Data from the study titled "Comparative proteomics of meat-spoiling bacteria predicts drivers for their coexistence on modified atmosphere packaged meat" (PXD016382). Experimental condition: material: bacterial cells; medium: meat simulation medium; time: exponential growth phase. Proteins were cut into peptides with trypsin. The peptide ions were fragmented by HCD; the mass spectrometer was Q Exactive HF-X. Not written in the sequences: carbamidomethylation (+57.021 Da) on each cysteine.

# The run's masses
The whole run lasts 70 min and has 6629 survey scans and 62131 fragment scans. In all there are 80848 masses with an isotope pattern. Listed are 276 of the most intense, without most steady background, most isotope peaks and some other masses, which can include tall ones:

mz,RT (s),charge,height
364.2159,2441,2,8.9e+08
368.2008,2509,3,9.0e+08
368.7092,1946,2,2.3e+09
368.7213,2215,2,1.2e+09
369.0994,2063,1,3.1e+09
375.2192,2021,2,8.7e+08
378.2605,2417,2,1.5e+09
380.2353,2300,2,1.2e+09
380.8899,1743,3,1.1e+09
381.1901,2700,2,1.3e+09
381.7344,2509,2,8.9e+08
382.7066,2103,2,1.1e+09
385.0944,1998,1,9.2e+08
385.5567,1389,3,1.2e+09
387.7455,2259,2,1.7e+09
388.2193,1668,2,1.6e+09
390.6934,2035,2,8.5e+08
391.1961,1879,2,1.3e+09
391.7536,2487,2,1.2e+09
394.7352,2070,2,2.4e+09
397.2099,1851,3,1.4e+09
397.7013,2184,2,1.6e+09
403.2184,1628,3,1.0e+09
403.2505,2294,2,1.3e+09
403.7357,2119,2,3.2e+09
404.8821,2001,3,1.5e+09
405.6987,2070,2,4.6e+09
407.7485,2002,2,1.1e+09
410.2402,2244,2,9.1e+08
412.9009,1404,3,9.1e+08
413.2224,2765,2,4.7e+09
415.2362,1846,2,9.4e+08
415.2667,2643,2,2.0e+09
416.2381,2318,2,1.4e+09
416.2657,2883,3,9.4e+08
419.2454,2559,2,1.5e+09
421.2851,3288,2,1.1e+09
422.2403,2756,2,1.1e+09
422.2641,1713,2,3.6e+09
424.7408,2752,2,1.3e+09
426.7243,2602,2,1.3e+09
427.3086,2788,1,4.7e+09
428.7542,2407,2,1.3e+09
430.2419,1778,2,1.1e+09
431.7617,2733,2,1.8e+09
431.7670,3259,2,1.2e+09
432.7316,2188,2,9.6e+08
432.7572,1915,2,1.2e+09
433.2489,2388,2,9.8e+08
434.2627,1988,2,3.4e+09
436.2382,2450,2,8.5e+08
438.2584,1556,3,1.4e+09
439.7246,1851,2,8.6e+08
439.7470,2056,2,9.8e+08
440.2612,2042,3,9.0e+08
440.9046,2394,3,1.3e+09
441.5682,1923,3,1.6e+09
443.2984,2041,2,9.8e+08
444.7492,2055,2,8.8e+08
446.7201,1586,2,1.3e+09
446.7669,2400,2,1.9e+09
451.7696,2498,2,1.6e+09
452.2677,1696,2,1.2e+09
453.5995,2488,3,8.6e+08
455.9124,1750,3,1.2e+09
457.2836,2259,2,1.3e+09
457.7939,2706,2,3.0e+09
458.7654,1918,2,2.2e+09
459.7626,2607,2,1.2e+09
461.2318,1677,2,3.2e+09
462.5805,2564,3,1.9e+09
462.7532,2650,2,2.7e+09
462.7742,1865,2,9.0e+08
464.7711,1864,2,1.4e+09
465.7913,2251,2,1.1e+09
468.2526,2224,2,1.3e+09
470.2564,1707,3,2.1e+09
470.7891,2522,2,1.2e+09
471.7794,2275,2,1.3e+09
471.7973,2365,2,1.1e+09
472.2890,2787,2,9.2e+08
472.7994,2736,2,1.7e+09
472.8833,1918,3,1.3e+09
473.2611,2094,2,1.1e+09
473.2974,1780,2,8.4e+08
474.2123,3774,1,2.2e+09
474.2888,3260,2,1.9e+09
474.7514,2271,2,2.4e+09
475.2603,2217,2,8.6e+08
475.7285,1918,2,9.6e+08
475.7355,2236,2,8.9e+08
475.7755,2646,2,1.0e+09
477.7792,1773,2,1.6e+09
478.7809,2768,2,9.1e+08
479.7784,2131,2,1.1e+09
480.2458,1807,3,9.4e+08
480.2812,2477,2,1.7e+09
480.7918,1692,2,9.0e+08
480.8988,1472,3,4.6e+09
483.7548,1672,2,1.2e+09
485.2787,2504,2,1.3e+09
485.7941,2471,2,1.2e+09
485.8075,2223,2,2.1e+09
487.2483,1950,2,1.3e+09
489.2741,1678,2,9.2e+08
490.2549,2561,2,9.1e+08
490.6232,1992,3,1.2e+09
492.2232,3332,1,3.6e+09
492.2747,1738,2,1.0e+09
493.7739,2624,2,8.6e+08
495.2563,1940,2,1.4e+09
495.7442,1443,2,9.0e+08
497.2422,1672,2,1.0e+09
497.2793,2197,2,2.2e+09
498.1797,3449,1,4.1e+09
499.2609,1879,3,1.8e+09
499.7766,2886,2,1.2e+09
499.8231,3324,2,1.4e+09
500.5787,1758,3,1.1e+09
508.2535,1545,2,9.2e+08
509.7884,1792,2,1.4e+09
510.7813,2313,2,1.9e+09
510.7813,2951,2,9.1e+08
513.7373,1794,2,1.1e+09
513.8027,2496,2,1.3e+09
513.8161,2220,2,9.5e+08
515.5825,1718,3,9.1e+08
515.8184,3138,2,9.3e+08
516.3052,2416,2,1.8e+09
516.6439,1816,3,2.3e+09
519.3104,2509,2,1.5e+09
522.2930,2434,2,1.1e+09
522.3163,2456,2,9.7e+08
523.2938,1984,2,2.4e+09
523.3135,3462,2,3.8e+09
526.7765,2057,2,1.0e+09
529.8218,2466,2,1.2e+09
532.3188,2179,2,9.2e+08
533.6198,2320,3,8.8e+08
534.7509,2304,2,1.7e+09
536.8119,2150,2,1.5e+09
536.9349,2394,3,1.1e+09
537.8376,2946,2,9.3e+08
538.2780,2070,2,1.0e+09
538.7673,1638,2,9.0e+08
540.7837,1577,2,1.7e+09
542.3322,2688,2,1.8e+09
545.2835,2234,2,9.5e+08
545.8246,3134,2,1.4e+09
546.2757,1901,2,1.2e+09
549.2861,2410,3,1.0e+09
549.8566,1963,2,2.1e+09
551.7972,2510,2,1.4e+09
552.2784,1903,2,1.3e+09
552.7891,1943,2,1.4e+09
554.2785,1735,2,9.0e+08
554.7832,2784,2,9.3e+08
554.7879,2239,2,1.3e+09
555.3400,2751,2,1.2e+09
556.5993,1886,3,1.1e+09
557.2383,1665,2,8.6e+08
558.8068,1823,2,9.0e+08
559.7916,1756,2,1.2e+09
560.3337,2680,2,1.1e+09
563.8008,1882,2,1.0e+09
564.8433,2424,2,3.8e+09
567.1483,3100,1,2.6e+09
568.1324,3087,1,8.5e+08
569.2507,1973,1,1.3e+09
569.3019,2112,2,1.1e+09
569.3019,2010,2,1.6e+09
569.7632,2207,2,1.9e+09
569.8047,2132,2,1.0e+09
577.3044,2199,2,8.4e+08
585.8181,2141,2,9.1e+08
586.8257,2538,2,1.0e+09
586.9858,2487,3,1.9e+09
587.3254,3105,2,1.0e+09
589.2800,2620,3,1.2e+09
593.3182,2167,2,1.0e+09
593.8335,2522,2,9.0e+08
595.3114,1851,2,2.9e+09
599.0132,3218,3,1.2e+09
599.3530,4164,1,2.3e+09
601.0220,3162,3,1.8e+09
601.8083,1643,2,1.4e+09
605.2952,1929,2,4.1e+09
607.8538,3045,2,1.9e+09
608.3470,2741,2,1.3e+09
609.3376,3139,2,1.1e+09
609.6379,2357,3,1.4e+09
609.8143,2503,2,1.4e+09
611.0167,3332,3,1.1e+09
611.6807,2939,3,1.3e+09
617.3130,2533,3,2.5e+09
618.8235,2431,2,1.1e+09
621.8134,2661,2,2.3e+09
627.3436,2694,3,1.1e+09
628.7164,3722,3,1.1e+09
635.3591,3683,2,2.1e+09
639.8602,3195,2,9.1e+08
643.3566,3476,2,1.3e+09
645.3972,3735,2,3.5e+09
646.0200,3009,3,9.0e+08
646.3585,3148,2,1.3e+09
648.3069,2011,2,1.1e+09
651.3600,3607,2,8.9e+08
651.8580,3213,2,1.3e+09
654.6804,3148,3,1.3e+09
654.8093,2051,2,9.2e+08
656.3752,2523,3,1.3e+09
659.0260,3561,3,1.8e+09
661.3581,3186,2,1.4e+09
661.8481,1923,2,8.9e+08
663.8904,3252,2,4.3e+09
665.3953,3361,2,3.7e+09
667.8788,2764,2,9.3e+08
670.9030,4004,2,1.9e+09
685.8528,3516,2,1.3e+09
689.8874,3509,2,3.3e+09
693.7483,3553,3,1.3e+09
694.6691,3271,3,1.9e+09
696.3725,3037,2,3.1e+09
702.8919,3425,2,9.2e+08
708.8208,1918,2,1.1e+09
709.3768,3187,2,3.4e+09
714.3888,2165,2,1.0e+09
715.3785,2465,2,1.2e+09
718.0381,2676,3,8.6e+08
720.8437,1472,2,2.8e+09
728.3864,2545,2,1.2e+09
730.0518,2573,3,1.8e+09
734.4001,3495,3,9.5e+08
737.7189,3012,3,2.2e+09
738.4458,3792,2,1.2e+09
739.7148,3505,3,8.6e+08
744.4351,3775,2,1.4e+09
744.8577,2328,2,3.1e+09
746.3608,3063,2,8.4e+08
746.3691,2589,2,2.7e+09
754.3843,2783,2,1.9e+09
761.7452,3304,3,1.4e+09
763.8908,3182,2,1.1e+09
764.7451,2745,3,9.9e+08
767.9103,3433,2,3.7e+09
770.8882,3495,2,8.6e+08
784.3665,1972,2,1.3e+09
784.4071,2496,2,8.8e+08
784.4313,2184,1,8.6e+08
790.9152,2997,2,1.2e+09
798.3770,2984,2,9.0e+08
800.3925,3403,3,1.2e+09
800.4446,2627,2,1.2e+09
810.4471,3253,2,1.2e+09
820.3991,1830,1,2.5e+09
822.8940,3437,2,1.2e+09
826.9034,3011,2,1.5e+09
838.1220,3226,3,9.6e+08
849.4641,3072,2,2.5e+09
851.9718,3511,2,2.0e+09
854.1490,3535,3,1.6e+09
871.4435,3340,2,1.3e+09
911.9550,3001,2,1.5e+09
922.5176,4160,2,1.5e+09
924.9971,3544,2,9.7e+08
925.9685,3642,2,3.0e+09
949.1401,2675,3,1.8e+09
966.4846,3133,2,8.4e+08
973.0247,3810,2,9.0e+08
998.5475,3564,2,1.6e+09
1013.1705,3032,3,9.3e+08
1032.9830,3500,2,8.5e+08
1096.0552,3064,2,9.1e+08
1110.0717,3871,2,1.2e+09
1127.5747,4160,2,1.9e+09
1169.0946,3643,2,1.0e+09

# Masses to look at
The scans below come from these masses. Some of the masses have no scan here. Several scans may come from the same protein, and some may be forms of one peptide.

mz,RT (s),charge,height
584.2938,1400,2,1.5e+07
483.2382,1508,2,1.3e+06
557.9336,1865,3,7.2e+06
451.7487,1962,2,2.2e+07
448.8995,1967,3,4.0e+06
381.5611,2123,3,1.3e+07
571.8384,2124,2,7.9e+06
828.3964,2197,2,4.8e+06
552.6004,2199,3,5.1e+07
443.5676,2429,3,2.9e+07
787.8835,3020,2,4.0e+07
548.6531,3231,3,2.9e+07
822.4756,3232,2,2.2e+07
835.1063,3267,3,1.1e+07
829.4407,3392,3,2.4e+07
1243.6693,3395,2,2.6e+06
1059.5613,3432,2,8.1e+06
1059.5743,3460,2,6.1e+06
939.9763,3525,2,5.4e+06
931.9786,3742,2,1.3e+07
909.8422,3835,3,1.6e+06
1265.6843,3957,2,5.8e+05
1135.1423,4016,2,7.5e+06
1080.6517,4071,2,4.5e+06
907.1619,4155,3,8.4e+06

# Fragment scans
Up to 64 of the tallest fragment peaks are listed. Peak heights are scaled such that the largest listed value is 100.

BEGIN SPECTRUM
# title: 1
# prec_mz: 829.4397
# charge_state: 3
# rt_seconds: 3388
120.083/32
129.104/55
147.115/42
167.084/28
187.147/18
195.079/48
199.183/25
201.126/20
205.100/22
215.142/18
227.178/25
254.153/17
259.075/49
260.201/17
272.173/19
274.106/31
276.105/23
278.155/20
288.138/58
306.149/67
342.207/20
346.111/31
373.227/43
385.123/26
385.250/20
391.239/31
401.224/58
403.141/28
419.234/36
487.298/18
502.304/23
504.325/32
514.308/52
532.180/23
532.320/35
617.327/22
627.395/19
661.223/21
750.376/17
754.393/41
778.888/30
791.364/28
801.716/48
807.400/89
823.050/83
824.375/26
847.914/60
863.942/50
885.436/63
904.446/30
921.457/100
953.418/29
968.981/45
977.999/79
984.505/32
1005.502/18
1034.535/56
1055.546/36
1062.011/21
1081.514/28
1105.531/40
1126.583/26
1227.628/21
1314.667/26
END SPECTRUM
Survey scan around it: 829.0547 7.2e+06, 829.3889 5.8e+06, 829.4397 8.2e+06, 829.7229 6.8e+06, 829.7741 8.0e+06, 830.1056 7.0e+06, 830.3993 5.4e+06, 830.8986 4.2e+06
Candidate sequences:
  FGTILIDLGGGQSTAAVMHDNQLK [0.99]
Protein: Cell division protein FtsA (ftsA, A0AAW9K7F0)
Peak labels: 921.457 (y18 2+); 807.400 (y16 2+); 977.999 (y19 2+); 306.149 (b3); 885.436 (y7); 288.138 (b3-H2O); 401.224 (b4-H2O); 1034.535 (y20 2+); 129.104 (y1-H2O); 514.308 (b5-H2O); 863.942 (y17 2+); 147.115 (y1); 754.393 (y6); 1055.546 (y9); 419.234 (b4); 532.320 (b5); 120.083 (imm(F)); 984.505 (y8); 504.325 (a5); 391.239 (a4); 778.888 (y15 2+); 1126.583 (y10); 1314.667 (y12); 199.183 (int. IL-CO); 227.178 (int. IL); 502.304 (y4); 205.100 (b2); 1227.628 (y11); 342.207 (int. LID); 385.250 (int. GTIL); 278.155 (a3); 627.395 (b6-H2O); 215.142 (int. TI); 187.147 (int. TI-CO); 750.376 (y14 2+); 260.201 (y2)

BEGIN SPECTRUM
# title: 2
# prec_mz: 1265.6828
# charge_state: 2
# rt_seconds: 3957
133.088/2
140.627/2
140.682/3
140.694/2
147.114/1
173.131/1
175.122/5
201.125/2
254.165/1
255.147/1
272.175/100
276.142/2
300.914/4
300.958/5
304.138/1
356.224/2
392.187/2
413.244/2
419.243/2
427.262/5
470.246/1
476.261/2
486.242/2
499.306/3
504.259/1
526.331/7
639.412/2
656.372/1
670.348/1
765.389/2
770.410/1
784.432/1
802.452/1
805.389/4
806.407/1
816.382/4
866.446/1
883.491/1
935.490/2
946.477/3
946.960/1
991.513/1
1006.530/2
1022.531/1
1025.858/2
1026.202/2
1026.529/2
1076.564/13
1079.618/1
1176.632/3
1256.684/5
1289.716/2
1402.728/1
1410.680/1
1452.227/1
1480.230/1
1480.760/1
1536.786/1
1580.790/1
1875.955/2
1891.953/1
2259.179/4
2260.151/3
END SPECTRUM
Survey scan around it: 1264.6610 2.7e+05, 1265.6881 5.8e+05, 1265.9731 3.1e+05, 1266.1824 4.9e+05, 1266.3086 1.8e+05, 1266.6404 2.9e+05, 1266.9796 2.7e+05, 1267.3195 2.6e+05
Candidate sequences:
  EIIAVIPEEFVVDGFSEIRDPR [0.90]
Protein: Cell division protein FtsA (ftsA, A0AAW9K7F0)
Peak labels: 272.175 (y2); 1076.564 (y9); 526.331 (b5); 1256.684 (precursor-H2O 2+); 175.122 (y1); 427.262 (b4); 2259.179 (b20); 946.477 (y16 2+); 639.412 (b6); 356.224 (b3); 1536.786 (y13); 1891.953 (y16); 254.165 (y2-H2O); 255.147 (y2-NH3)

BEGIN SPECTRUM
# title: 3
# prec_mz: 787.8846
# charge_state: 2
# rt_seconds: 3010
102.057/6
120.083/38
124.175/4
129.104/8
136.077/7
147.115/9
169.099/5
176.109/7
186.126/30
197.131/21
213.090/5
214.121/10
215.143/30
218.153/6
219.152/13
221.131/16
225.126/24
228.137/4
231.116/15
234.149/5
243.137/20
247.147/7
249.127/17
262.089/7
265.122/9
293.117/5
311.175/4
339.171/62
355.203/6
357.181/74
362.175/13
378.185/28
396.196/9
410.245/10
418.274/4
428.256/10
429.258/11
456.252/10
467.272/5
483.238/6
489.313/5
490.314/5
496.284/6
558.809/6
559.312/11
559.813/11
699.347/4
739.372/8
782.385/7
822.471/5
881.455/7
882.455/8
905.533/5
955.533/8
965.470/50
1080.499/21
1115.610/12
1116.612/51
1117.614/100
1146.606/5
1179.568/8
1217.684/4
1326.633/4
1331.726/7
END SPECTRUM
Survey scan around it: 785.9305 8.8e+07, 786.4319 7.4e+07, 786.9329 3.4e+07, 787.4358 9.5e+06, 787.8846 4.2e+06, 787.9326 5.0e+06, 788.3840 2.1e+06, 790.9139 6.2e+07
Candidate sequences:
  FTFVDPEGGEYVSK [0.99]
Protein: Cell division protein FtsA (ftsA, A0AAW9K7F0)
Peak labels: 965.470 (y9); 120.083 (imm(F)); 378.185 (b3-H2O); 1080.499 (y10); 249.127 (b2); 221.131 (a2); 231.116 (b2-H2O); 362.175 (int. FVD); 396.196 (b3); 147.115 (y1); 1179.568 (y11); 129.104 (y1-H2O); 739.372 (y7); 136.077 (imm(Y)); 496.284 (y4); 102.057 (imm(E)); 483.238 (y9 2+); 234.149 (y2); 1326.633 (y12)

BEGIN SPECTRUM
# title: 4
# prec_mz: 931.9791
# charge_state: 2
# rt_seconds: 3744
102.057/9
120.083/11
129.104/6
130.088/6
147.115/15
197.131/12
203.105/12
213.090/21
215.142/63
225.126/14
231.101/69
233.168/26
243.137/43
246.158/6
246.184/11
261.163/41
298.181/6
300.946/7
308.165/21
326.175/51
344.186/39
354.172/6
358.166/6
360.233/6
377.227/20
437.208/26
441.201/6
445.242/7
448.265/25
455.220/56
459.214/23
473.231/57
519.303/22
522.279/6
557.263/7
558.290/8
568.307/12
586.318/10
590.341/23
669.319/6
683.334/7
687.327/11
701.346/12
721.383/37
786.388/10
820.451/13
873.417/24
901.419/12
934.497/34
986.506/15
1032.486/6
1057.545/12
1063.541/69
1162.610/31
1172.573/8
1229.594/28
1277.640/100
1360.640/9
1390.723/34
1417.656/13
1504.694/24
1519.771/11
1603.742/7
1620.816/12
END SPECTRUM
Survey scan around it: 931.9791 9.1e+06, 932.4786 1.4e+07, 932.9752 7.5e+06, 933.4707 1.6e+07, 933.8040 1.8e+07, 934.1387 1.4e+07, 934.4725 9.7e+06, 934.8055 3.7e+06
Candidate sequences:
  EITEIDVENVMAAAMVK [0.99]
Protein: Cell division protein FtsA (ftsA, A0AAW9K7F0)
Peak labels: 1277.640 (y12); 231.101 (int. TE); 1063.541 (y10); 215.142 (a2); 473.231 (b4); 455.220 (b4-H2O); 326.175 (b3-H2O); 243.137 (b2); 344.186 (b3); 721.383 (y7); 1390.723 (y13); 934.497 (y9); 1162.610 (y11); 448.265 (y4); 590.341 (y6); 459.214 (int. TEID); 519.303 (y5); 213.090 (int. TE-H2O); 377.227 (y3); 147.115 (y1); 225.126 (b2-H2O); 820.451 (y8); 203.105 (int. TE-CO); 568.307 (b5-H2O); 1620.816 (y15); 701.346 (b6); 246.184 (y2); 1519.771 (y14); 586.318 (b5); 102.057 (a1); 683.334 (b6-H2O); 358.166 (int. EID); 130.088 (y1-NH3); 129.104 (y1-H2O)

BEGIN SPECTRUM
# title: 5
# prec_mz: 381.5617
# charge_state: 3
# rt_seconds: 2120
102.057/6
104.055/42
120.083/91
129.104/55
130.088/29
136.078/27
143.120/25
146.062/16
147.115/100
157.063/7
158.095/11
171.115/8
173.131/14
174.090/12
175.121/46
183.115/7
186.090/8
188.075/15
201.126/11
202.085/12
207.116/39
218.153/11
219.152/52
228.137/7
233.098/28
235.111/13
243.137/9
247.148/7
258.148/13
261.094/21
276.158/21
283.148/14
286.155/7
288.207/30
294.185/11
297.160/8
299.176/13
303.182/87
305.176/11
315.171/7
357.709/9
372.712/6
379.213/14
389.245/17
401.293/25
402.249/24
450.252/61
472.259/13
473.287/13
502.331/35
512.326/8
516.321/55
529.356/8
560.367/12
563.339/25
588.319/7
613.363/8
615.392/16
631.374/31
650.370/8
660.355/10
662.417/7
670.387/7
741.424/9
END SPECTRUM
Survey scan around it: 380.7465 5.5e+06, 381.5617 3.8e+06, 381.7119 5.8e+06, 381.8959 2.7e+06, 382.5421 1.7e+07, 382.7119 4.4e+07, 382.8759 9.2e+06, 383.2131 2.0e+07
Candidate sequences:
  IKAELDAVGAR [0.99]
Protein: Cell division protein FtsA (ftsA, A0AAW9K7F0)
Peak labels: 303.182 (y3); 175.121 (y1); 402.249 (y4); 473.287 (y5); 158.095 (y1-NH3); 741.424 (b7); 670.387 (b6); 286.155 (y3-NH3); 588.319 (y6); 102.057 (imm(E))

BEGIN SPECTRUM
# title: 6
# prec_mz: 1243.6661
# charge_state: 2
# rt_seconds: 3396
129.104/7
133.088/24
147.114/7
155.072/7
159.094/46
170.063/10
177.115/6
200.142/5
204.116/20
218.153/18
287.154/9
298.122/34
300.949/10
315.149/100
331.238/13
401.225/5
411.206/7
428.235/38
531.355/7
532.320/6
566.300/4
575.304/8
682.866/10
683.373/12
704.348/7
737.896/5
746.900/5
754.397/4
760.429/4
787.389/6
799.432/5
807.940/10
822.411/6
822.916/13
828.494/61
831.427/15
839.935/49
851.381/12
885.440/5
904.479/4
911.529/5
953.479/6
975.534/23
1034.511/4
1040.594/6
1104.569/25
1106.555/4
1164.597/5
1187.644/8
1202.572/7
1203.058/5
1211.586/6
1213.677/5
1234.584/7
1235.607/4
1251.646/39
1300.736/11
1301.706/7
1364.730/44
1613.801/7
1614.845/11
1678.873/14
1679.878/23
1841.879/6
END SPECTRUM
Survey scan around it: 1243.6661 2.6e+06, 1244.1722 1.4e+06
The same neutral mass as scan 1, in a different charge state and at about the same time. The peaks in common include scan 1's b5, y1, y6, y7 and y20 2+.
Candidate sequences:
  FGTILIDLGGGQSTAAVMHDNQLK [0.90]
Protein: Cell division protein FtsA (ftsA, A0AAW9K7F0)
Peak labels: 147.114 (y1); 1613.801 (y16); 129.104 (y1-H2O); 1841.879 (y18); 532.320 (b5); 885.440 (y7); 401.225 (b4-H2O); 760.429 (b7); 754.397 (y6); 1034.511 (y20 2+)

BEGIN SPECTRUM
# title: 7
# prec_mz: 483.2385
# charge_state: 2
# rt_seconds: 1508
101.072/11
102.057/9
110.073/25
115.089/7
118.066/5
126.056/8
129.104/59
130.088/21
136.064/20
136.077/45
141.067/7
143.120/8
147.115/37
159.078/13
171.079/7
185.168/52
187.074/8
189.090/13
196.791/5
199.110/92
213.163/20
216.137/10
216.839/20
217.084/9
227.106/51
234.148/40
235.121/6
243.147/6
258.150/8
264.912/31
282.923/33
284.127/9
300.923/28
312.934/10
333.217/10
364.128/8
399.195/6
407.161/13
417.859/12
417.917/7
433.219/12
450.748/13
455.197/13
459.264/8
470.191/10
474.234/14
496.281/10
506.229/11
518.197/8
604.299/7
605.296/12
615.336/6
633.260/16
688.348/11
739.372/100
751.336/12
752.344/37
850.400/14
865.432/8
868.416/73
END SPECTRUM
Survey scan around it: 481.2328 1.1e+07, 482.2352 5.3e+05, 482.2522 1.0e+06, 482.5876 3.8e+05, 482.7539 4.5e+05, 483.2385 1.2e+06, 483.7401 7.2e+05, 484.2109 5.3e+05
Relative to scan 3, this peptide measures about 609.29 Da lighter. The peaks in common include scan 3's y1, y2, y4 and y7.
Candidate sequences:
  PEGGEYVSK [0.99]
Protein: Cell division protein FtsA (ftsA, A0AAW9K7F0)
Peak labels: 739.372 (y7); 199.110 (a2); 868.416 (y8); 129.104 (y1-H2O); 227.106 (b2); 136.077 (imm(Y)); 234.148 (y2); 147.115 (y1); 130.088 (y1-NH3); 633.260 (b6); 850.400 (y8-H2O); 474.234 (precursor-H2O 2+); 159.078 (int. EG-CO); 407.161 (int. GGEY); 496.281 (y4); 470.191 (b5); 333.217 (y3); 216.137 (y2-H2O); 284.127 (b3); 102.057 (imm(E)); 187.074 (int. EG)

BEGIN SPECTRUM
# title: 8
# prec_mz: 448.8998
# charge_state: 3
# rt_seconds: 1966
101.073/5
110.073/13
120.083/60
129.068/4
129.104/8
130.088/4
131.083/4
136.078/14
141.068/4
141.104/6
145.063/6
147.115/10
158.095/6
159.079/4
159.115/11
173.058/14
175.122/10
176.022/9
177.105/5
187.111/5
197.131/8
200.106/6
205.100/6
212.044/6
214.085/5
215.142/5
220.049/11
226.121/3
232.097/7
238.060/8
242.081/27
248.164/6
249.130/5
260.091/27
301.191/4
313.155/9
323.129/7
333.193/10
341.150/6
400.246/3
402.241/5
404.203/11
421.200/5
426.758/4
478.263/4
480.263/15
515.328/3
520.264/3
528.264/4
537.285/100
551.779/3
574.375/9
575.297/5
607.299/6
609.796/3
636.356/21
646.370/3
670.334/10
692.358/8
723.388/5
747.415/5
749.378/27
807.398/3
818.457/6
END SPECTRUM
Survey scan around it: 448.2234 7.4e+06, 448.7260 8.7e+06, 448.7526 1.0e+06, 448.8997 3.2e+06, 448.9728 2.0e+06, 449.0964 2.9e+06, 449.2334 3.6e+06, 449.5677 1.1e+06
Candidate sequences:
  LEM(ox)HATMITGPK [0.85]
Protein: Cell division protein FtsA (ftsA, A0AAW9K7F0)
Peak labels: 110.073 (imm(H)); 147.115 (y1); 129.104 (y1-H2O); 607.299 (y11-H2O 2+); 818.457 (y8); 215.142 (a2); 402.241 (y4); 747.415 (y7); 478.263 (y9 2+); 130.088 (y1-NH3); 301.191 (y3); 515.328 (y5); 646.370 (y6); 551.779 (y10 2+)

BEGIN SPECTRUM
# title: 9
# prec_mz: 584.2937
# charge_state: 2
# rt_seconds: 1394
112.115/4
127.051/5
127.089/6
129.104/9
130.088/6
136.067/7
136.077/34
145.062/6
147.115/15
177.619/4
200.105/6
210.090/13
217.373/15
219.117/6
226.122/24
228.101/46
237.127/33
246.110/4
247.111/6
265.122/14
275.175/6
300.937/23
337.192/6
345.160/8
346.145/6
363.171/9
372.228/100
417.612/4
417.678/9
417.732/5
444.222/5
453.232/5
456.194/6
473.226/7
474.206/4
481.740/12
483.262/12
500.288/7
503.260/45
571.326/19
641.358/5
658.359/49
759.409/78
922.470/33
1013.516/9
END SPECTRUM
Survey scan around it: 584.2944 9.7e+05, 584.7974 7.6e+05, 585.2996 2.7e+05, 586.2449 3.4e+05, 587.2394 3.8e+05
Candidate sequences:
  GSTYTSAQPQK [0.99]
Protein: Cell division protein FtsA (ftsA, A0AAW9K7F0)
Peak labels: 372.228 (y3); 759.409 (y7); 658.359 (y6); 228.101 (b3-H2O); 503.260 (y9-H2O 2+); 136.077 (imm(Y)); 922.470 (y8); 237.127 (int. TY-CO); 226.122 (int. QP); 571.326 (y5); 147.115 (y1); 265.122 (int. TY); 483.262 (y4-NH3); 129.104 (y1-H2O); 500.288 (y4); 247.111 (int. TY-H2O); 130.088 (y1-NH3); 145.062 (b2); 200.105 (int. AQ); 275.175 (y2); 127.051 (b2-H2O); 453.232 (y8-NH3 2+); 246.110 (b3)

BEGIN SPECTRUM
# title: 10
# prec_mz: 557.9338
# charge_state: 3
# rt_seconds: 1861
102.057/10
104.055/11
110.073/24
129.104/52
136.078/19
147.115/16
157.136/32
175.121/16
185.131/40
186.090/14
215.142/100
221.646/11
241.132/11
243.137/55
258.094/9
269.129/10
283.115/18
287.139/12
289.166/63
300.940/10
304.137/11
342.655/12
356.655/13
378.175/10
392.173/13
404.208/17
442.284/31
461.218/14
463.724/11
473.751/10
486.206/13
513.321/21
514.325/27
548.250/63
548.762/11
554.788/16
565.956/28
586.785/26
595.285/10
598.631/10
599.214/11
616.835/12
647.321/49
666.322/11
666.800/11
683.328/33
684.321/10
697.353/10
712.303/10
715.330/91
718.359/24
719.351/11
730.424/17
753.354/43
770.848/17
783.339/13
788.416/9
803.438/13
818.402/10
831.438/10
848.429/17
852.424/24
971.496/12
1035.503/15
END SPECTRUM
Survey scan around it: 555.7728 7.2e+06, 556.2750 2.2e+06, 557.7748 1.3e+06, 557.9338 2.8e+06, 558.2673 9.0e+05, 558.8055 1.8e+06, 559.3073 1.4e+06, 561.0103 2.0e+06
Candidate sequences:
  IEPCHGM(ox)IAVSGDNR [0.99]
Protein: Cell division protein FtsA (ftsA, A0AAW9K7F0)
Peak labels: 215.142 (a2); 715.330 (y13 2+); 548.250 (y5); 289.166 (y2); 243.137 (b2); 647.321 (y6); 185.131 (int. IA); 683.328 (y13-CH4SO 2+); 157.136 (int. IA-CO); 586.785 (y11 2+); 718.359 (y7); 110.073 (imm(H)); 770.848 (y14-H2O 2+); 175.121 (y1); 554.788 (y11-CH4SO 2+); 1035.503 (y10); 461.218 (y4); 666.800 (y12 2+); 599.214 (int. PCHGM(ox)); 104.055 (imm(M)); 102.057 (imm(E)); 831.438 (y8); 712.303 (int. PCHGM(ox)I); 258.094 (int. PC)

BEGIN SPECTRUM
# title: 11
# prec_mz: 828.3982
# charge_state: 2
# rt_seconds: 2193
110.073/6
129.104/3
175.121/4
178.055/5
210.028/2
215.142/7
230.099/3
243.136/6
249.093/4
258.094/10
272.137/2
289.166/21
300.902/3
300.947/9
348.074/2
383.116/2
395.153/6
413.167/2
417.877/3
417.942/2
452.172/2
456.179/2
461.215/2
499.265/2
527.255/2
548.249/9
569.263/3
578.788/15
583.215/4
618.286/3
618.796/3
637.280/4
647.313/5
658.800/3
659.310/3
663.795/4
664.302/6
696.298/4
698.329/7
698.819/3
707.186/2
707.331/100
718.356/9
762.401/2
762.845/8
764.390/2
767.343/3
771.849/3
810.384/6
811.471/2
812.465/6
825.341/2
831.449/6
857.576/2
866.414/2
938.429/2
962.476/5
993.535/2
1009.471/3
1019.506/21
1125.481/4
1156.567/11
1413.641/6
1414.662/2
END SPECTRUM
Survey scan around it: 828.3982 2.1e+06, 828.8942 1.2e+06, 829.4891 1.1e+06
Relative to scan 10, this peptide measures about 16.00 Da lighter. Recurring here: that scan's b2, y1, y2, y4, y5, y6, y7 and y8. Moved by the same mass, divided by the ion's charge: that scan's y10 to 1019.506, y11 2+ to 578.788, y12 2+ to 658.800, y13 2+ to 707.331.
Candidate sequences:
  IEPCHGMIAVSGDNR [0.99]
Protein: Cell division protein FtsA (ftsA, A0AAW9K7F0)
Peak labels: 707.331 (y13 2+); 289.166 (y2); 1019.506 (y10); 578.788 (y11 2+); 1156.567 (y11); 258.094 (int. PC); 548.249 (y5); 718.356 (y7); 762.845 (y14-H2O 2+); 215.142 (a2); 698.329 (y13-H2O 2+); 1413.641 (y13); 831.449 (y8); 243.136 (b2); 110.073 (imm(H)); 395.153 (int. PCH); 647.313 (y6); 962.476 (y9); 175.121 (y1); 637.280 (b5); 583.215 (int. PCHGM); 696.298 (int. PCHGMI); 771.849 (y14 2+); 658.800 (y12 2+); 698.819 (y13-NH3 2+); 230.099 (int. PC-CO); 1009.471 (b9); 461.215 (y4); 938.429 (b8); 272.137 (y2-NH3); 825.341 (b7); 452.172 (int. PCHG)

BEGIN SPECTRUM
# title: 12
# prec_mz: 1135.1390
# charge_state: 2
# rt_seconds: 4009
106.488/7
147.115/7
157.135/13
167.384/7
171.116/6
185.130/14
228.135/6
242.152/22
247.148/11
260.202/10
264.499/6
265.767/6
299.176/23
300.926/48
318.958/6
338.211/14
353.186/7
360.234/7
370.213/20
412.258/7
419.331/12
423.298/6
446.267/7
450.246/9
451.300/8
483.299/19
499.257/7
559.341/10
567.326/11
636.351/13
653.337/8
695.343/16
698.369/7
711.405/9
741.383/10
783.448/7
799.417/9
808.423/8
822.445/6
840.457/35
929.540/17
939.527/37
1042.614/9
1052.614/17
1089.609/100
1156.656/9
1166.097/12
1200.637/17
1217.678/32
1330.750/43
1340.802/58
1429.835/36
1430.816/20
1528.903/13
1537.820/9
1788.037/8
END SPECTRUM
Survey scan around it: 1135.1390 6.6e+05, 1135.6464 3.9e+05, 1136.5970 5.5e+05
Candidate sequences:
  AGLQIEEVVLQPLAISSAAMTK [0.99]
Protein: Cell division protein FtsA (ftsA, A0AAW9K7F0)
Peak labels: 1089.609 (y11); 1330.750 (y13); 939.527 (b9); 1429.835 (y14); 840.457 (b8); 1217.678 (y12); 299.176 (int. GLQ); 242.152 (b3); 370.213 (b4); 483.299 (b5); 1052.614 (b10); 1200.637 (y12-NH3); 695.343 (y7); 185.130 (int. LA); 157.135 (int. LA-CO); 1528.903 (y15); 741.383 (b7); 450.246 (y4); 808.423 (y8); 412.258 (int. GLQI); 147.115 (y1); 353.186 (b4-NH3); 822.445 (b8-H2O); 171.116 (int. GL)

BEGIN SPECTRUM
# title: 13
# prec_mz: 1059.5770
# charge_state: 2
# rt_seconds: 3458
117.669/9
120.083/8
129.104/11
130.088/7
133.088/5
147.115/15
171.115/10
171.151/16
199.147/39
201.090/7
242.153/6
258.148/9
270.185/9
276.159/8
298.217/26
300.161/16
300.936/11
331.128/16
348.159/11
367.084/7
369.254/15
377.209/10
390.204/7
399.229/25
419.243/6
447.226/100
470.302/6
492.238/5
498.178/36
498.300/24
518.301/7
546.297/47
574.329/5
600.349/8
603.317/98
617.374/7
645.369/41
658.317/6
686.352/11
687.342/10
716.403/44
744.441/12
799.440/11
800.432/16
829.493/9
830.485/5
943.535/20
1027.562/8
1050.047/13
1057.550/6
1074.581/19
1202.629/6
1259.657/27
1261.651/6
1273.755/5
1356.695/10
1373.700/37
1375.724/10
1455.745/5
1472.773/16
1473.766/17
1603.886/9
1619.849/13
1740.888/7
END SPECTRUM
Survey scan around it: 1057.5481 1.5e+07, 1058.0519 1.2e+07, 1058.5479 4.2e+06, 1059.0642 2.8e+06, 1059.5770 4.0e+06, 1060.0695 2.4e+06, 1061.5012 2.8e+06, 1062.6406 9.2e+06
Candidate sequences:
  VVVAEFVNGQMNIIGVGNEK at M+1 [0.99]
Protein: Cell division protein FtsA (ftsA, A0AAW9K7F0)
Peak labels: 447.226 (y4); 603.317 (y6); 546.297 (y5); 716.403 (y7); 645.369 (b6); 199.147 (b2); 1373.700 (y13); 1259.657 (y12); 298.217 (b3); 399.229 (int. VVAE); 498.300 (b5); 943.535 (y9); 1074.581 (y10); 1473.766 (y14 isotope); 300.161 (int. VAE); 1472.773 (y14); 171.151 (a2); 147.115 (y1); 369.254 (b4); 1619.849 (y15); 744.441 (b7); 129.104 (y1-H2O); 348.159 (int. AEF); 171.115 (int. VA); 258.148 (y2-H2O); 270.185 (int. VVA); 829.493 (y8); 276.159 (y2); 120.083 (imm(F)); 617.374 (a6); 130.088 (y1-NH3); 201.090 (int. AE); 390.204 (y3); 470.302 (a5); 1202.629 (y11); 1057.550 (y10-NH3); 1455.745 (y14-NH3)

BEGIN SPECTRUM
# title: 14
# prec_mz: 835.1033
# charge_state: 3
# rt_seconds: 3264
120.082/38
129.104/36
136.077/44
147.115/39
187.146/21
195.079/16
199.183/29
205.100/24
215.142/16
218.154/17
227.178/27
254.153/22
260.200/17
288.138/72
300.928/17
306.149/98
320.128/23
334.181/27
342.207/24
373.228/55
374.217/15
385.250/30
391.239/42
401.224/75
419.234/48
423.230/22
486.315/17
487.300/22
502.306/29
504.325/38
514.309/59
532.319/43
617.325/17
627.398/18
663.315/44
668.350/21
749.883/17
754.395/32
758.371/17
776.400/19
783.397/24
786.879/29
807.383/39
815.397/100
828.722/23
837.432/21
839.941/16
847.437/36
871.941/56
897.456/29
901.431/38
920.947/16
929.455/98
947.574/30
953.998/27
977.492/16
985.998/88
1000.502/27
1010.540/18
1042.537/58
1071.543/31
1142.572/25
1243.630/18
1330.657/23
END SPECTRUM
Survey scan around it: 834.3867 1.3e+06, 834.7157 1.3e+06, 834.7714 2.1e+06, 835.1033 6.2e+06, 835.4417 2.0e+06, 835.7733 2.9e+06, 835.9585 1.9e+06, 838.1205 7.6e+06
Candidate sequences:
  FGTILIDLGGGQSTAAVM(ox)HDNQLK at M+1 [0.99]
Protein: Cell division protein FtsA (ftsA, A0AAW9K7F0)
Peak labels: 815.397 (y16 2+); 306.149 (b3); 929.455 (y18 2+); 985.998 (y19 2+); 401.224 (b4-H2O); 288.138 (b3-H2O); 514.309 (b5-H2O); 1042.537 (y20 2+); 871.941 (y17 2+); 419.234 (b4); 532.319 (b5); 391.239 (a4); 147.115 (y1); 120.082 (imm(F)); 901.431 (y7); 504.325 (a5); 129.104 (y1-H2O); 754.395 (y6); 1071.543 (y9); 385.250 (int. GTIL); 786.879 (y15 2+); 502.306 (y4); 199.183 (int. IL-CO); 897.456 (y18-CH4SO 2+); 227.178 (int. IL); 953.998 (y19-CH4SO 2+); 1000.502 (y8); 1142.572 (y10); 783.397 (y16-CH4SO 2+); 342.207 (int. LID); 205.100 (b2); 1330.657 (y12); 837.432 (y7-CH4SO); 187.146 (int. TI-CO); 627.398 (b6-H2O); 1010.540 (y20-CH4SO 2+); 1243.630 (y11); 260.200 (y2); 758.371 (y14 2+); 920.947 (y18-NH3 2+); 839.941 (y17-CH4SO 2+); 977.492 (y19-NH3 2+); 215.142 (int. TI)

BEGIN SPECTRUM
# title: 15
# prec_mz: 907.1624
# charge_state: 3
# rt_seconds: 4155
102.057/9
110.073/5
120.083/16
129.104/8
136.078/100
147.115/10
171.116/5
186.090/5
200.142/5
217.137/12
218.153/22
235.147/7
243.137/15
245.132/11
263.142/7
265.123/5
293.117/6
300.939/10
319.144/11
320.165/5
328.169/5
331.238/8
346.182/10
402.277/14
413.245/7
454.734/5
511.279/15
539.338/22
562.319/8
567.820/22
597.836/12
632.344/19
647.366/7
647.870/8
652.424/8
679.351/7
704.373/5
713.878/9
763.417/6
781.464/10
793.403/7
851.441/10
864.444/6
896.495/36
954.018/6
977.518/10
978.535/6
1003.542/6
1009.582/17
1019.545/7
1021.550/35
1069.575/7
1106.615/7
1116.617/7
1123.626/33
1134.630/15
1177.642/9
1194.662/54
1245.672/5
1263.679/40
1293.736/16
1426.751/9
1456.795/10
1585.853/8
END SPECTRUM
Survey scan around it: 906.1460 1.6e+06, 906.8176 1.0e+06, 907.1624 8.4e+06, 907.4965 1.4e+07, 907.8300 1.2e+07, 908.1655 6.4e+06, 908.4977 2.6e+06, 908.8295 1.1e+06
Candidate sequences:
  FPTFSTGIGLIEYVANLDEIHAIAK [0.80]
  PFTFSTGIGLIEYVANLDEIHAIAK [0.15]
These differ by one swap of neighbours.
Protein: Cell division protein FtsA (ftsA, A0AAW9K7F0), if the peptide is right
Peak labels (first sequence): 136.078 (imm(Y)); 1194.662 (y11); 1263.679 (b12); 896.495 (y8); 1021.550 (b10); 1123.626 (y10); 539.338 (y5); 218.153 (y2); 1009.582 (y9); 1293.736 (y12); 120.083 (imm(F)); 243.137 (int. IE); 1134.630 (b11); 402.277 (y4); 217.137 (a2); 597.836 (y11 2+); 245.132 (b2); 851.441 (b8); 147.115 (y1); 346.182 (b3); 1456.795 (y13); 781.464 (y7); 102.057 (imm(E)); 1177.642 (y11-NH3); 1426.751 (b13); 331.238 (y3); 647.870 (y12 2+ isotope); 1585.853 (y14); 652.424 (y6); 129.104 (y1-H2O); 562.319 (y10 2+); 413.245 (int. GLIE); 647.366 (y12 2+); 1116.617 (b11-H2O); 235.147 (int. YV-CO); 263.142 (int. YV); 1003.542 (b10-H2O); 293.117 (int. EY); 171.116 (int. GI); 1245.672 (b12-H2O); 200.142 (y2-H2O); 328.169 (b3-H2O); 265.123 (int. EY-CO); 110.073 (imm(H)); 186.090 (int. AN)

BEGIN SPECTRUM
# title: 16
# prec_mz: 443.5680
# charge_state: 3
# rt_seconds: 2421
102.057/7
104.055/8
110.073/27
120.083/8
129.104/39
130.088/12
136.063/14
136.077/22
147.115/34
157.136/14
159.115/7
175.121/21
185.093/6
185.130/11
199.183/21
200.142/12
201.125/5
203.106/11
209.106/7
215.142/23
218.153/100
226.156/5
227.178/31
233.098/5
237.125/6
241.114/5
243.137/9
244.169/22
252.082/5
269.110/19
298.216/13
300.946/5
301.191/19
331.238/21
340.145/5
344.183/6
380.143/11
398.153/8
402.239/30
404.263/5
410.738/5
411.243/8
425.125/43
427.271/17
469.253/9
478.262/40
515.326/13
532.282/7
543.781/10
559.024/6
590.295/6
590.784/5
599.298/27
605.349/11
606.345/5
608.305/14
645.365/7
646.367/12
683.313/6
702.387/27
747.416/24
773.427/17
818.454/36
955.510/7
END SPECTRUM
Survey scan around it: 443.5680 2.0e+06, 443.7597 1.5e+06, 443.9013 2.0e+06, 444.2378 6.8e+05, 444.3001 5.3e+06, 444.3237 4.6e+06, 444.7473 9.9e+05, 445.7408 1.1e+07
Compared with scan 8, this peptide measures about 16.00 Da lighter. The peaks in common include scan 8's y1, y3, y4, y5, y6, y7, y8 and y9 2+. Moved by the same mass, divided by the ion's charge: scan 8's y10 2+ to 543.781.
Candidate sequences:
  LEMHATMITGPK [0.95]
Protein: Cell division protein FtsA (ftsA, A0AAW9K7F0)
Peak labels: 478.262 (y9 2+); 129.104 (y1-H2O); 818.454 (y8); 147.115 (y1); 402.239 (y4); 599.298 (y11-H2O 2+); 110.073 (imm(H)); 747.416 (y7); 215.142 (a2); 244.169 (y2); 301.191 (y3); 608.305 (y11 2+); 515.326 (y5); 646.367 (y6); 130.088 (y1-NH3); 380.143 (int. EMH-H2O); 543.781 (y10 2+); 469.253 (y9-H2O 2+); 243.137 (b2); 398.153 (int. EMH); 104.055 (imm(M)); 102.057 (imm(E)); 955.510 (y9); 340.145 (int. MHA); 226.156 (y2-H2O)

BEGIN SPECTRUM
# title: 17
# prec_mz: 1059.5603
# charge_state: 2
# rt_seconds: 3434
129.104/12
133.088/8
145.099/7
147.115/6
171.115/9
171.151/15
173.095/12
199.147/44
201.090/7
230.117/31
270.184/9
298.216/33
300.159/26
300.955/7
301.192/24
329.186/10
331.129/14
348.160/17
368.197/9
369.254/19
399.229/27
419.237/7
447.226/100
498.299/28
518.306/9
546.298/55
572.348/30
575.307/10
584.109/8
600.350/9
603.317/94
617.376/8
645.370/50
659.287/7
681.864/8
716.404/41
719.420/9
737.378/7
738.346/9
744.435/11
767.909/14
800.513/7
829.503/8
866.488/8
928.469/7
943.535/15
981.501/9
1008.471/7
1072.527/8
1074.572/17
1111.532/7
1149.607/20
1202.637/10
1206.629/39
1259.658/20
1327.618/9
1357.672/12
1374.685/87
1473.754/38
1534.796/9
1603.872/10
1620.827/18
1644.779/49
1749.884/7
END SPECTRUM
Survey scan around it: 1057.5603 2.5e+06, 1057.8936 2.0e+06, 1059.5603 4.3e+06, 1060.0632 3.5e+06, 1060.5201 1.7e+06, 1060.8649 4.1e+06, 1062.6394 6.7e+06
Candidate sequences:
  VVVAEFVN(deam)GQMNIIGVGNEK [0.99]
Protein: Cell division protein FtsA (ftsA, A0AAW9K7F0)
Peak labels: 447.226 (y4); 603.317 (y6); 1374.685 (y13); 546.298 (y5); 645.370 (b6); 199.147 (b2); 716.404 (y7); 1473.754 (y14); 298.216 (b3); 498.299 (b5); 399.229 (int. VVAE); 300.159 (int. VAE); 1259.658 (y12); 369.254 (b4); 1620.827 (y15); 348.160 (int. AEF); 1074.572 (y10); 171.151 (a2); 943.535 (y9); 129.104 (y1-H2O); 173.095 (int. AE-CO); 744.435 (b7); 1202.637 (y11); 171.115 (int. VA); 270.184 (int. VVA); 617.376 (a6); 201.090 (int. AE); 1749.884 (y16); 737.378 (y14 2+); 147.115 (y1)

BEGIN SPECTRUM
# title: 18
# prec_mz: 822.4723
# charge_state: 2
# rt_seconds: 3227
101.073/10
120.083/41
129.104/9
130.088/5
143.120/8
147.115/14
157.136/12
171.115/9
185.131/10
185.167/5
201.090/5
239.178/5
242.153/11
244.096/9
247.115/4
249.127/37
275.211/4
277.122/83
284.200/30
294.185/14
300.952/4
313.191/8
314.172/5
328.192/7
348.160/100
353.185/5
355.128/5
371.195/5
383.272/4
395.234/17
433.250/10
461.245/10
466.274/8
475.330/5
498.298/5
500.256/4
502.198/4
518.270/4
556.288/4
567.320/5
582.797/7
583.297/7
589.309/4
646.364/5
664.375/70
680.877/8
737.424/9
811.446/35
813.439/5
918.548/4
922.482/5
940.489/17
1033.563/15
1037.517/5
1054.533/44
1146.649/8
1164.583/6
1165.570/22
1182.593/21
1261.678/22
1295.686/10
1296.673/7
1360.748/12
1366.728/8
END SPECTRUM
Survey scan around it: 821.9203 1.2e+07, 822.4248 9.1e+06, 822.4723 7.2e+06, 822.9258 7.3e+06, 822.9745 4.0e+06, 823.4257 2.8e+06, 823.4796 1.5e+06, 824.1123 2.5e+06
Candidate sequences:
  GIIVDIDQTVDSIKK [0.99]
Protein: Cell division protein FtsA (ftsA, A0AAW9K7F0)
Peak labels: 284.200 (b3); 1261.678 (y11); 1033.563 (y9); 147.115 (y1); 1360.748 (y12); 101.073 (imm(Q)); 171.115 (b2); 129.104 (y1-H2O); 737.424 (y13 2+); 1146.649 (y10); 143.120 (a2); 680.877 (y12 2+); 475.330 (y4); 498.298 (b5); 130.088 (y1-NH3); 275.211 (y2); 383.272 (b4)
Probably co-isolated: FEALQNEFPTATFK, 2+, precursor 821.92. Ions: 277.122 (b2); 294.185 (y2); 348.160 (b3); 395.234 (y3); 461.245 (b4); 466.274 (y4); 567.320 (y5); 589.309 (b5); 664.375 (y6); 811.446 (y7); 940.489 (y8); 1054.533 (y9); 1182.593 (y10); 1295.686 (y11)

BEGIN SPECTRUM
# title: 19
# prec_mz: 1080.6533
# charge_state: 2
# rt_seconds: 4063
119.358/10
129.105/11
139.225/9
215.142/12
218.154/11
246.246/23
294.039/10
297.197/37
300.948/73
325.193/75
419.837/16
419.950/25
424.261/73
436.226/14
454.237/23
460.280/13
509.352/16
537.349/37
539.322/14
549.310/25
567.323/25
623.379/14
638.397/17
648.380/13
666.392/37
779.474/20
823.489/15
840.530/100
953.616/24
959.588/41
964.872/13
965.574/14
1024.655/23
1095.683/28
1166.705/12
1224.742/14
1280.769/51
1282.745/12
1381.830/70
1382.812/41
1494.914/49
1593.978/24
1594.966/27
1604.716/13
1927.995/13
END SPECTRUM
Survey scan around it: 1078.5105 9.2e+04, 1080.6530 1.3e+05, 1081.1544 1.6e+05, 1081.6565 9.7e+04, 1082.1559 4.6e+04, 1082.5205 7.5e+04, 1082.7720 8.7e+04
Candidate sequences:
  ELPGGIVITGGAAALPGLIELAK [0.99]
Protein: Cell division protein FtsA (ftsA, A0AAW9K7F0)
Peak labels: 840.530 (y8); 325.193 (int. LPGG); 424.261 (int. PGGIV); 1381.830 (y15); 1280.769 (y14); 1494.914 (y16); 959.588 (y21 2+); 537.349 (int. PGGIVI); 666.392 (b7); 1095.683 (y11); 567.323 (b6); 549.310 (b6-H2O); 953.616 (y9); 1593.978 (y17); 454.237 (b5); 1024.655 (y10); 779.474 (b8); 638.397 (a7); 436.226 (b5-H2O); 460.280 (y4); 648.380 (b7-H2O); 215.142 (a2); 218.154 (y2); 129.105 (y1-H2O)

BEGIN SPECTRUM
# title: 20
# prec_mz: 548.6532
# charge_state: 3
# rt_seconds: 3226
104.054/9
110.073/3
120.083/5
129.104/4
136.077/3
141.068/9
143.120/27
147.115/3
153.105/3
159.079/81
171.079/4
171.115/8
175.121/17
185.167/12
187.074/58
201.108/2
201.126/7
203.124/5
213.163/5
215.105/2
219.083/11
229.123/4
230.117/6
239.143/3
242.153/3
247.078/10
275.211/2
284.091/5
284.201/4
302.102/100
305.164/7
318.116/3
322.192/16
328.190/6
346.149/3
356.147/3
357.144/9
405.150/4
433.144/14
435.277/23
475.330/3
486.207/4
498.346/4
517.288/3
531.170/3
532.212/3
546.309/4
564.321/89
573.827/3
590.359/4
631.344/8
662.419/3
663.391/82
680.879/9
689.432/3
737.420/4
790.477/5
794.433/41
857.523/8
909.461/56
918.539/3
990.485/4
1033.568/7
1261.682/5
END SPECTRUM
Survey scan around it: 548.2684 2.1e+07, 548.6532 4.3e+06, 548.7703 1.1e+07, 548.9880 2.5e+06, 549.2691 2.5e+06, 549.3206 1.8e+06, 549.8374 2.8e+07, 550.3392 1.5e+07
Same neutral mass as scan 18, in a different charge state and at about the same time. Recurring here: scan 18's b3, y1, y2, y4, y9, y11, y12 2+ and y13 2+.
Candidate sequences:
  GIIVDIDQTVDSIKK [0.90]
Protein: Cell division protein FtsA (ftsA, A0AAW9K7F0)
Peak labels: 143.120 (a2); 680.879 (y12 2+); 171.115 (b2); 631.344 (y11 2+); 1033.568 (y9); 790.477 (y7); 1261.682 (y11); 590.359 (y5); 737.420 (y13 2+); 129.104 (y1-H2O); 284.201 (b3); 689.432 (y6); 573.827 (y10 2+); 918.539 (y8); 147.115 (y1); 475.330 (y4); 517.288 (y9 2+); 153.105 (b2-H2O); 275.211 (y2)

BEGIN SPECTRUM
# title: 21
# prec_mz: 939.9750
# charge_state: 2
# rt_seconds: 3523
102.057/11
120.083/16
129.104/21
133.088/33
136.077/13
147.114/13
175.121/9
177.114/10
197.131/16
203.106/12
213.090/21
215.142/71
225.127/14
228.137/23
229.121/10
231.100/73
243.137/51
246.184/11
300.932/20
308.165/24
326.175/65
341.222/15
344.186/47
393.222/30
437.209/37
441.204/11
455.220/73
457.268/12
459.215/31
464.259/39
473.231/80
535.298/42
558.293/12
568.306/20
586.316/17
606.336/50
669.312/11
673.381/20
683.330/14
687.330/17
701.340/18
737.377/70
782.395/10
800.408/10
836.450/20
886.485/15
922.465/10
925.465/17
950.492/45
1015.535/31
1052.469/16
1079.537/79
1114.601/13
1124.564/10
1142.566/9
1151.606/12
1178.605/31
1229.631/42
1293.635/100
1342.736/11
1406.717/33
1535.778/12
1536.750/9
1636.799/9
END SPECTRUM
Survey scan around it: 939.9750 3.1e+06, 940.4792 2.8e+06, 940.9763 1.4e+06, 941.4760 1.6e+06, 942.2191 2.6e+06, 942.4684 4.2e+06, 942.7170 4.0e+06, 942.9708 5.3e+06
Compared with scan 4, the neutral mass is about 15.99 Da heavier. Recurring here: that scan's b2, b3, b4, b5, b6, y1 and y2. Shifted by that mass: that scan's y3 to 393.222, y4 to 464.259, y5 to 535.298, y6 to 606.336, y7 to 737.377.
Candidate sequences:
  EITEIDVENVMAAAM(ox)VK [0.99]
Protein: Cell division protein FtsA (ftsA, A0AAW9K7F0)
Peak labels: 1293.635 (y12); 473.231 (b4); 1079.537 (y10); 455.220 (b4-H2O); 231.100 (int. TE); 215.142 (a2); 737.377 (y7); 326.175 (b3-H2O); 243.137 (b2); 606.336 (y6); 344.186 (b3); 950.492 (y9); 535.298 (y5); 1229.631 (y12-CH4SO); 464.259 (y4); 1406.717 (y13); 1178.605 (y11); 1015.535 (y10-CH4SO); 459.215 (int. TEID); 393.222 (y3); 213.090 (int. TE-H2O); 129.104 (y1-H2O); 836.450 (y8); 568.306 (b5-H2O); 673.381 (y7-CH4SO); 701.340 (b6); 586.316 (b5); 225.127 (b2-H2O); 683.330 (b6-H2O); 147.114 (y1); 1114.601 (y11-CH4SO); 457.268 (int. ITEI); 203.106 (int. TE-CO); 246.184 (y2); 102.057 (a1); 1124.564 (b10-H2O); 229.121 (int. ID); 800.408 (b7); 1142.566 (b10); 1636.799 (y15)

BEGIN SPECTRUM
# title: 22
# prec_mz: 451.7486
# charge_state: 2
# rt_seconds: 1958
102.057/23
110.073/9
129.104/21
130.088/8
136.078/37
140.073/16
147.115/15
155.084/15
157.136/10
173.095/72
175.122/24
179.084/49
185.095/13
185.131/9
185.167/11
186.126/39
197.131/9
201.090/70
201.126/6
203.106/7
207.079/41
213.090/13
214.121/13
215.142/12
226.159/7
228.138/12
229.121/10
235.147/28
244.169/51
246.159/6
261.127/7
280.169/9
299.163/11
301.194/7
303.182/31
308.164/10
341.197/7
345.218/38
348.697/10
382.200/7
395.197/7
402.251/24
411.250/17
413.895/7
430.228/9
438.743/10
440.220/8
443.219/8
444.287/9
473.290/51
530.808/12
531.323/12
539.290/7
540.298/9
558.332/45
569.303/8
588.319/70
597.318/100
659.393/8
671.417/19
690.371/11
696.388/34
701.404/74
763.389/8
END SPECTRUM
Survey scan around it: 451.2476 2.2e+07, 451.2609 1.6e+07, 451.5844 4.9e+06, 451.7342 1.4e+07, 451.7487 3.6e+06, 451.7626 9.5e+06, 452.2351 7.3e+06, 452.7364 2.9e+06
Candidate sequences:
  AELDAVGAR at M+1 [0.99]
Protein: Cell division protein FtsA (ftsA, A0AAW9K7F0)
Peak labels: 701.404 (y7); 173.095 (a2); 201.090 (b2); 588.319 (y6); 473.290 (y5); 303.182 (y3); 402.251 (y4); 175.122 (y1); 102.057 (imm(E)); 228.138 (int. AVG); 246.159 (y2)

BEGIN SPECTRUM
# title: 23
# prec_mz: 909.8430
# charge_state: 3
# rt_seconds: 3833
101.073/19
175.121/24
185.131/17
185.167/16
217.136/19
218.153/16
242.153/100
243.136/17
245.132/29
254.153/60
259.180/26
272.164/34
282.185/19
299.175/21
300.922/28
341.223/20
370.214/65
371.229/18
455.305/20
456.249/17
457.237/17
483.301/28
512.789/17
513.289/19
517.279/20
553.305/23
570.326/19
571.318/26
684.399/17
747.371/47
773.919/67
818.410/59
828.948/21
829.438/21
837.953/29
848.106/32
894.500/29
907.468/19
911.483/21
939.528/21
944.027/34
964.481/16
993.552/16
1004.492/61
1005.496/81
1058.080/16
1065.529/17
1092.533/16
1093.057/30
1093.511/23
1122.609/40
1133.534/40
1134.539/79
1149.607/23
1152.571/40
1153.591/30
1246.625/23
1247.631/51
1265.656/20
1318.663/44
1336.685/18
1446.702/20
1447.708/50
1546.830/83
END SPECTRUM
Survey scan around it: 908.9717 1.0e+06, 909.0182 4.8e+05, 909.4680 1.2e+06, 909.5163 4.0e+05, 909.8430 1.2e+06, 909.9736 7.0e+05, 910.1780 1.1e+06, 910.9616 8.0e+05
Candidate sequences:
  AGLQIEEVVLQPLAISSAAMTKEEAK at M+1 [0.99]
Protein: Cell division protein FtsA (ftsA, A0AAW9K7F0)
Peak labels: 242.153 (b3); 1546.830 (y15); 773.919 (y15 2+); 370.214 (b4); 254.153 (int. AIS-H2O); 818.410 (y7-H2O); 1152.571 (y11); 1122.609 (y21 2+); 944.027 (y18 2+); 272.164 (int. AIS); 837.953 (y16 2+); 894.500 (y17 2+); 483.301 (b5); 828.948 (y16-H2O 2+); 939.528 (b9); 829.438 (y16-NH3 2+); 299.175 (int. GLQ); 455.305 (a5); 1265.656 (y12); 341.223 (int. VLQ); 907.468 (y8); 101.073 (a2); 282.185 (int. PLA); 1336.685 (y13); 457.237 (int. EEVV); 185.131 (int. LA); 243.136 (int. IE); 1065.529 (y10); 993.552 (y19 2+); 218.153 (y2); 1058.080 (y20 2+)

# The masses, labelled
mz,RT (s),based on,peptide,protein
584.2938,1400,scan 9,GSTYTSAQPQK,ftsA
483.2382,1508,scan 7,PEGGEYVSK,ftsA
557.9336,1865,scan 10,IEPCHGM(ox)IAVSGDNR,ftsA
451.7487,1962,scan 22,AELDAVGAR at M+1,ftsA
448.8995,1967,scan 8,LEM(ox)HATMITGPK,ftsA
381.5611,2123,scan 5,IKAELDAVGAR,ftsA
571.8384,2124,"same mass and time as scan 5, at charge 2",IKAELDAVGAR,ftsA
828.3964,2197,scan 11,IEPCHGMIAVSGDNR,ftsA
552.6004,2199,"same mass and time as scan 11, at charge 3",IEPCHGMIAVSGDNR,ftsA
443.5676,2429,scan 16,LEMHATMITGPK,ftsA
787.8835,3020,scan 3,FTFVDPEGGEYVSK,ftsA
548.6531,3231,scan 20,GIIVDIDQTVDSIKK,ftsA
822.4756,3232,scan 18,GIIVDIDQTVDSIKK,ftsA
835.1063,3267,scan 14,FGTILIDLGGGQSTAAVM(ox)HDNQLK at M+1,ftsA
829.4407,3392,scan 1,FGTILIDLGGGQSTAAVMHDNQLK,ftsA
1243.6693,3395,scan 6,FGTILIDLGGGQSTAAVMHDNQLK,ftsA
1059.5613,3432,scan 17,VVVAEFVN(deam)GQMNIIGVGNEK,ftsA
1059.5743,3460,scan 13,VVVAEFVNGQMNIIGVGNEK at M+1,ftsA
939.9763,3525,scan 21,EITEIDVENVMAAAM(ox)VK,ftsA
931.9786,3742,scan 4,EITEIDVENVMAAAMVK,ftsA
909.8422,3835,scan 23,AGLQIEEVVLQPLAISSAAMTKEEAK at M+1,ftsA
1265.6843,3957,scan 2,EIIAVIPEEFVVDGFSEIRDPR,ftsA
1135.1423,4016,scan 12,AGLQIEEVVLQPLAISSAAMTK,ftsA
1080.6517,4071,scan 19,ELPGGIVITGGAAALPGLIELAK,ftsA
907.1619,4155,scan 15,FPTFSTGIGLIEYVANLDEIHAIAK (uncertain),"ftsA, if the peptide is right"

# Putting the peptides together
- Scans 1, 2, 3, 4, 5, 6, 7, 8, 9, 10, 11, 12, 13, 14, 16, 17, 18, 19, 20, 21, 22 and 23: 15 peptides of Cell division protein FtsA (ftsA, A0AAW9K7F0). These scans cover residues 19-38, 45-59, 86-117, 124-145, 152-163, 176-239, 306-339 and 387-397 of its 438 residues. Scan 15 may belong here too.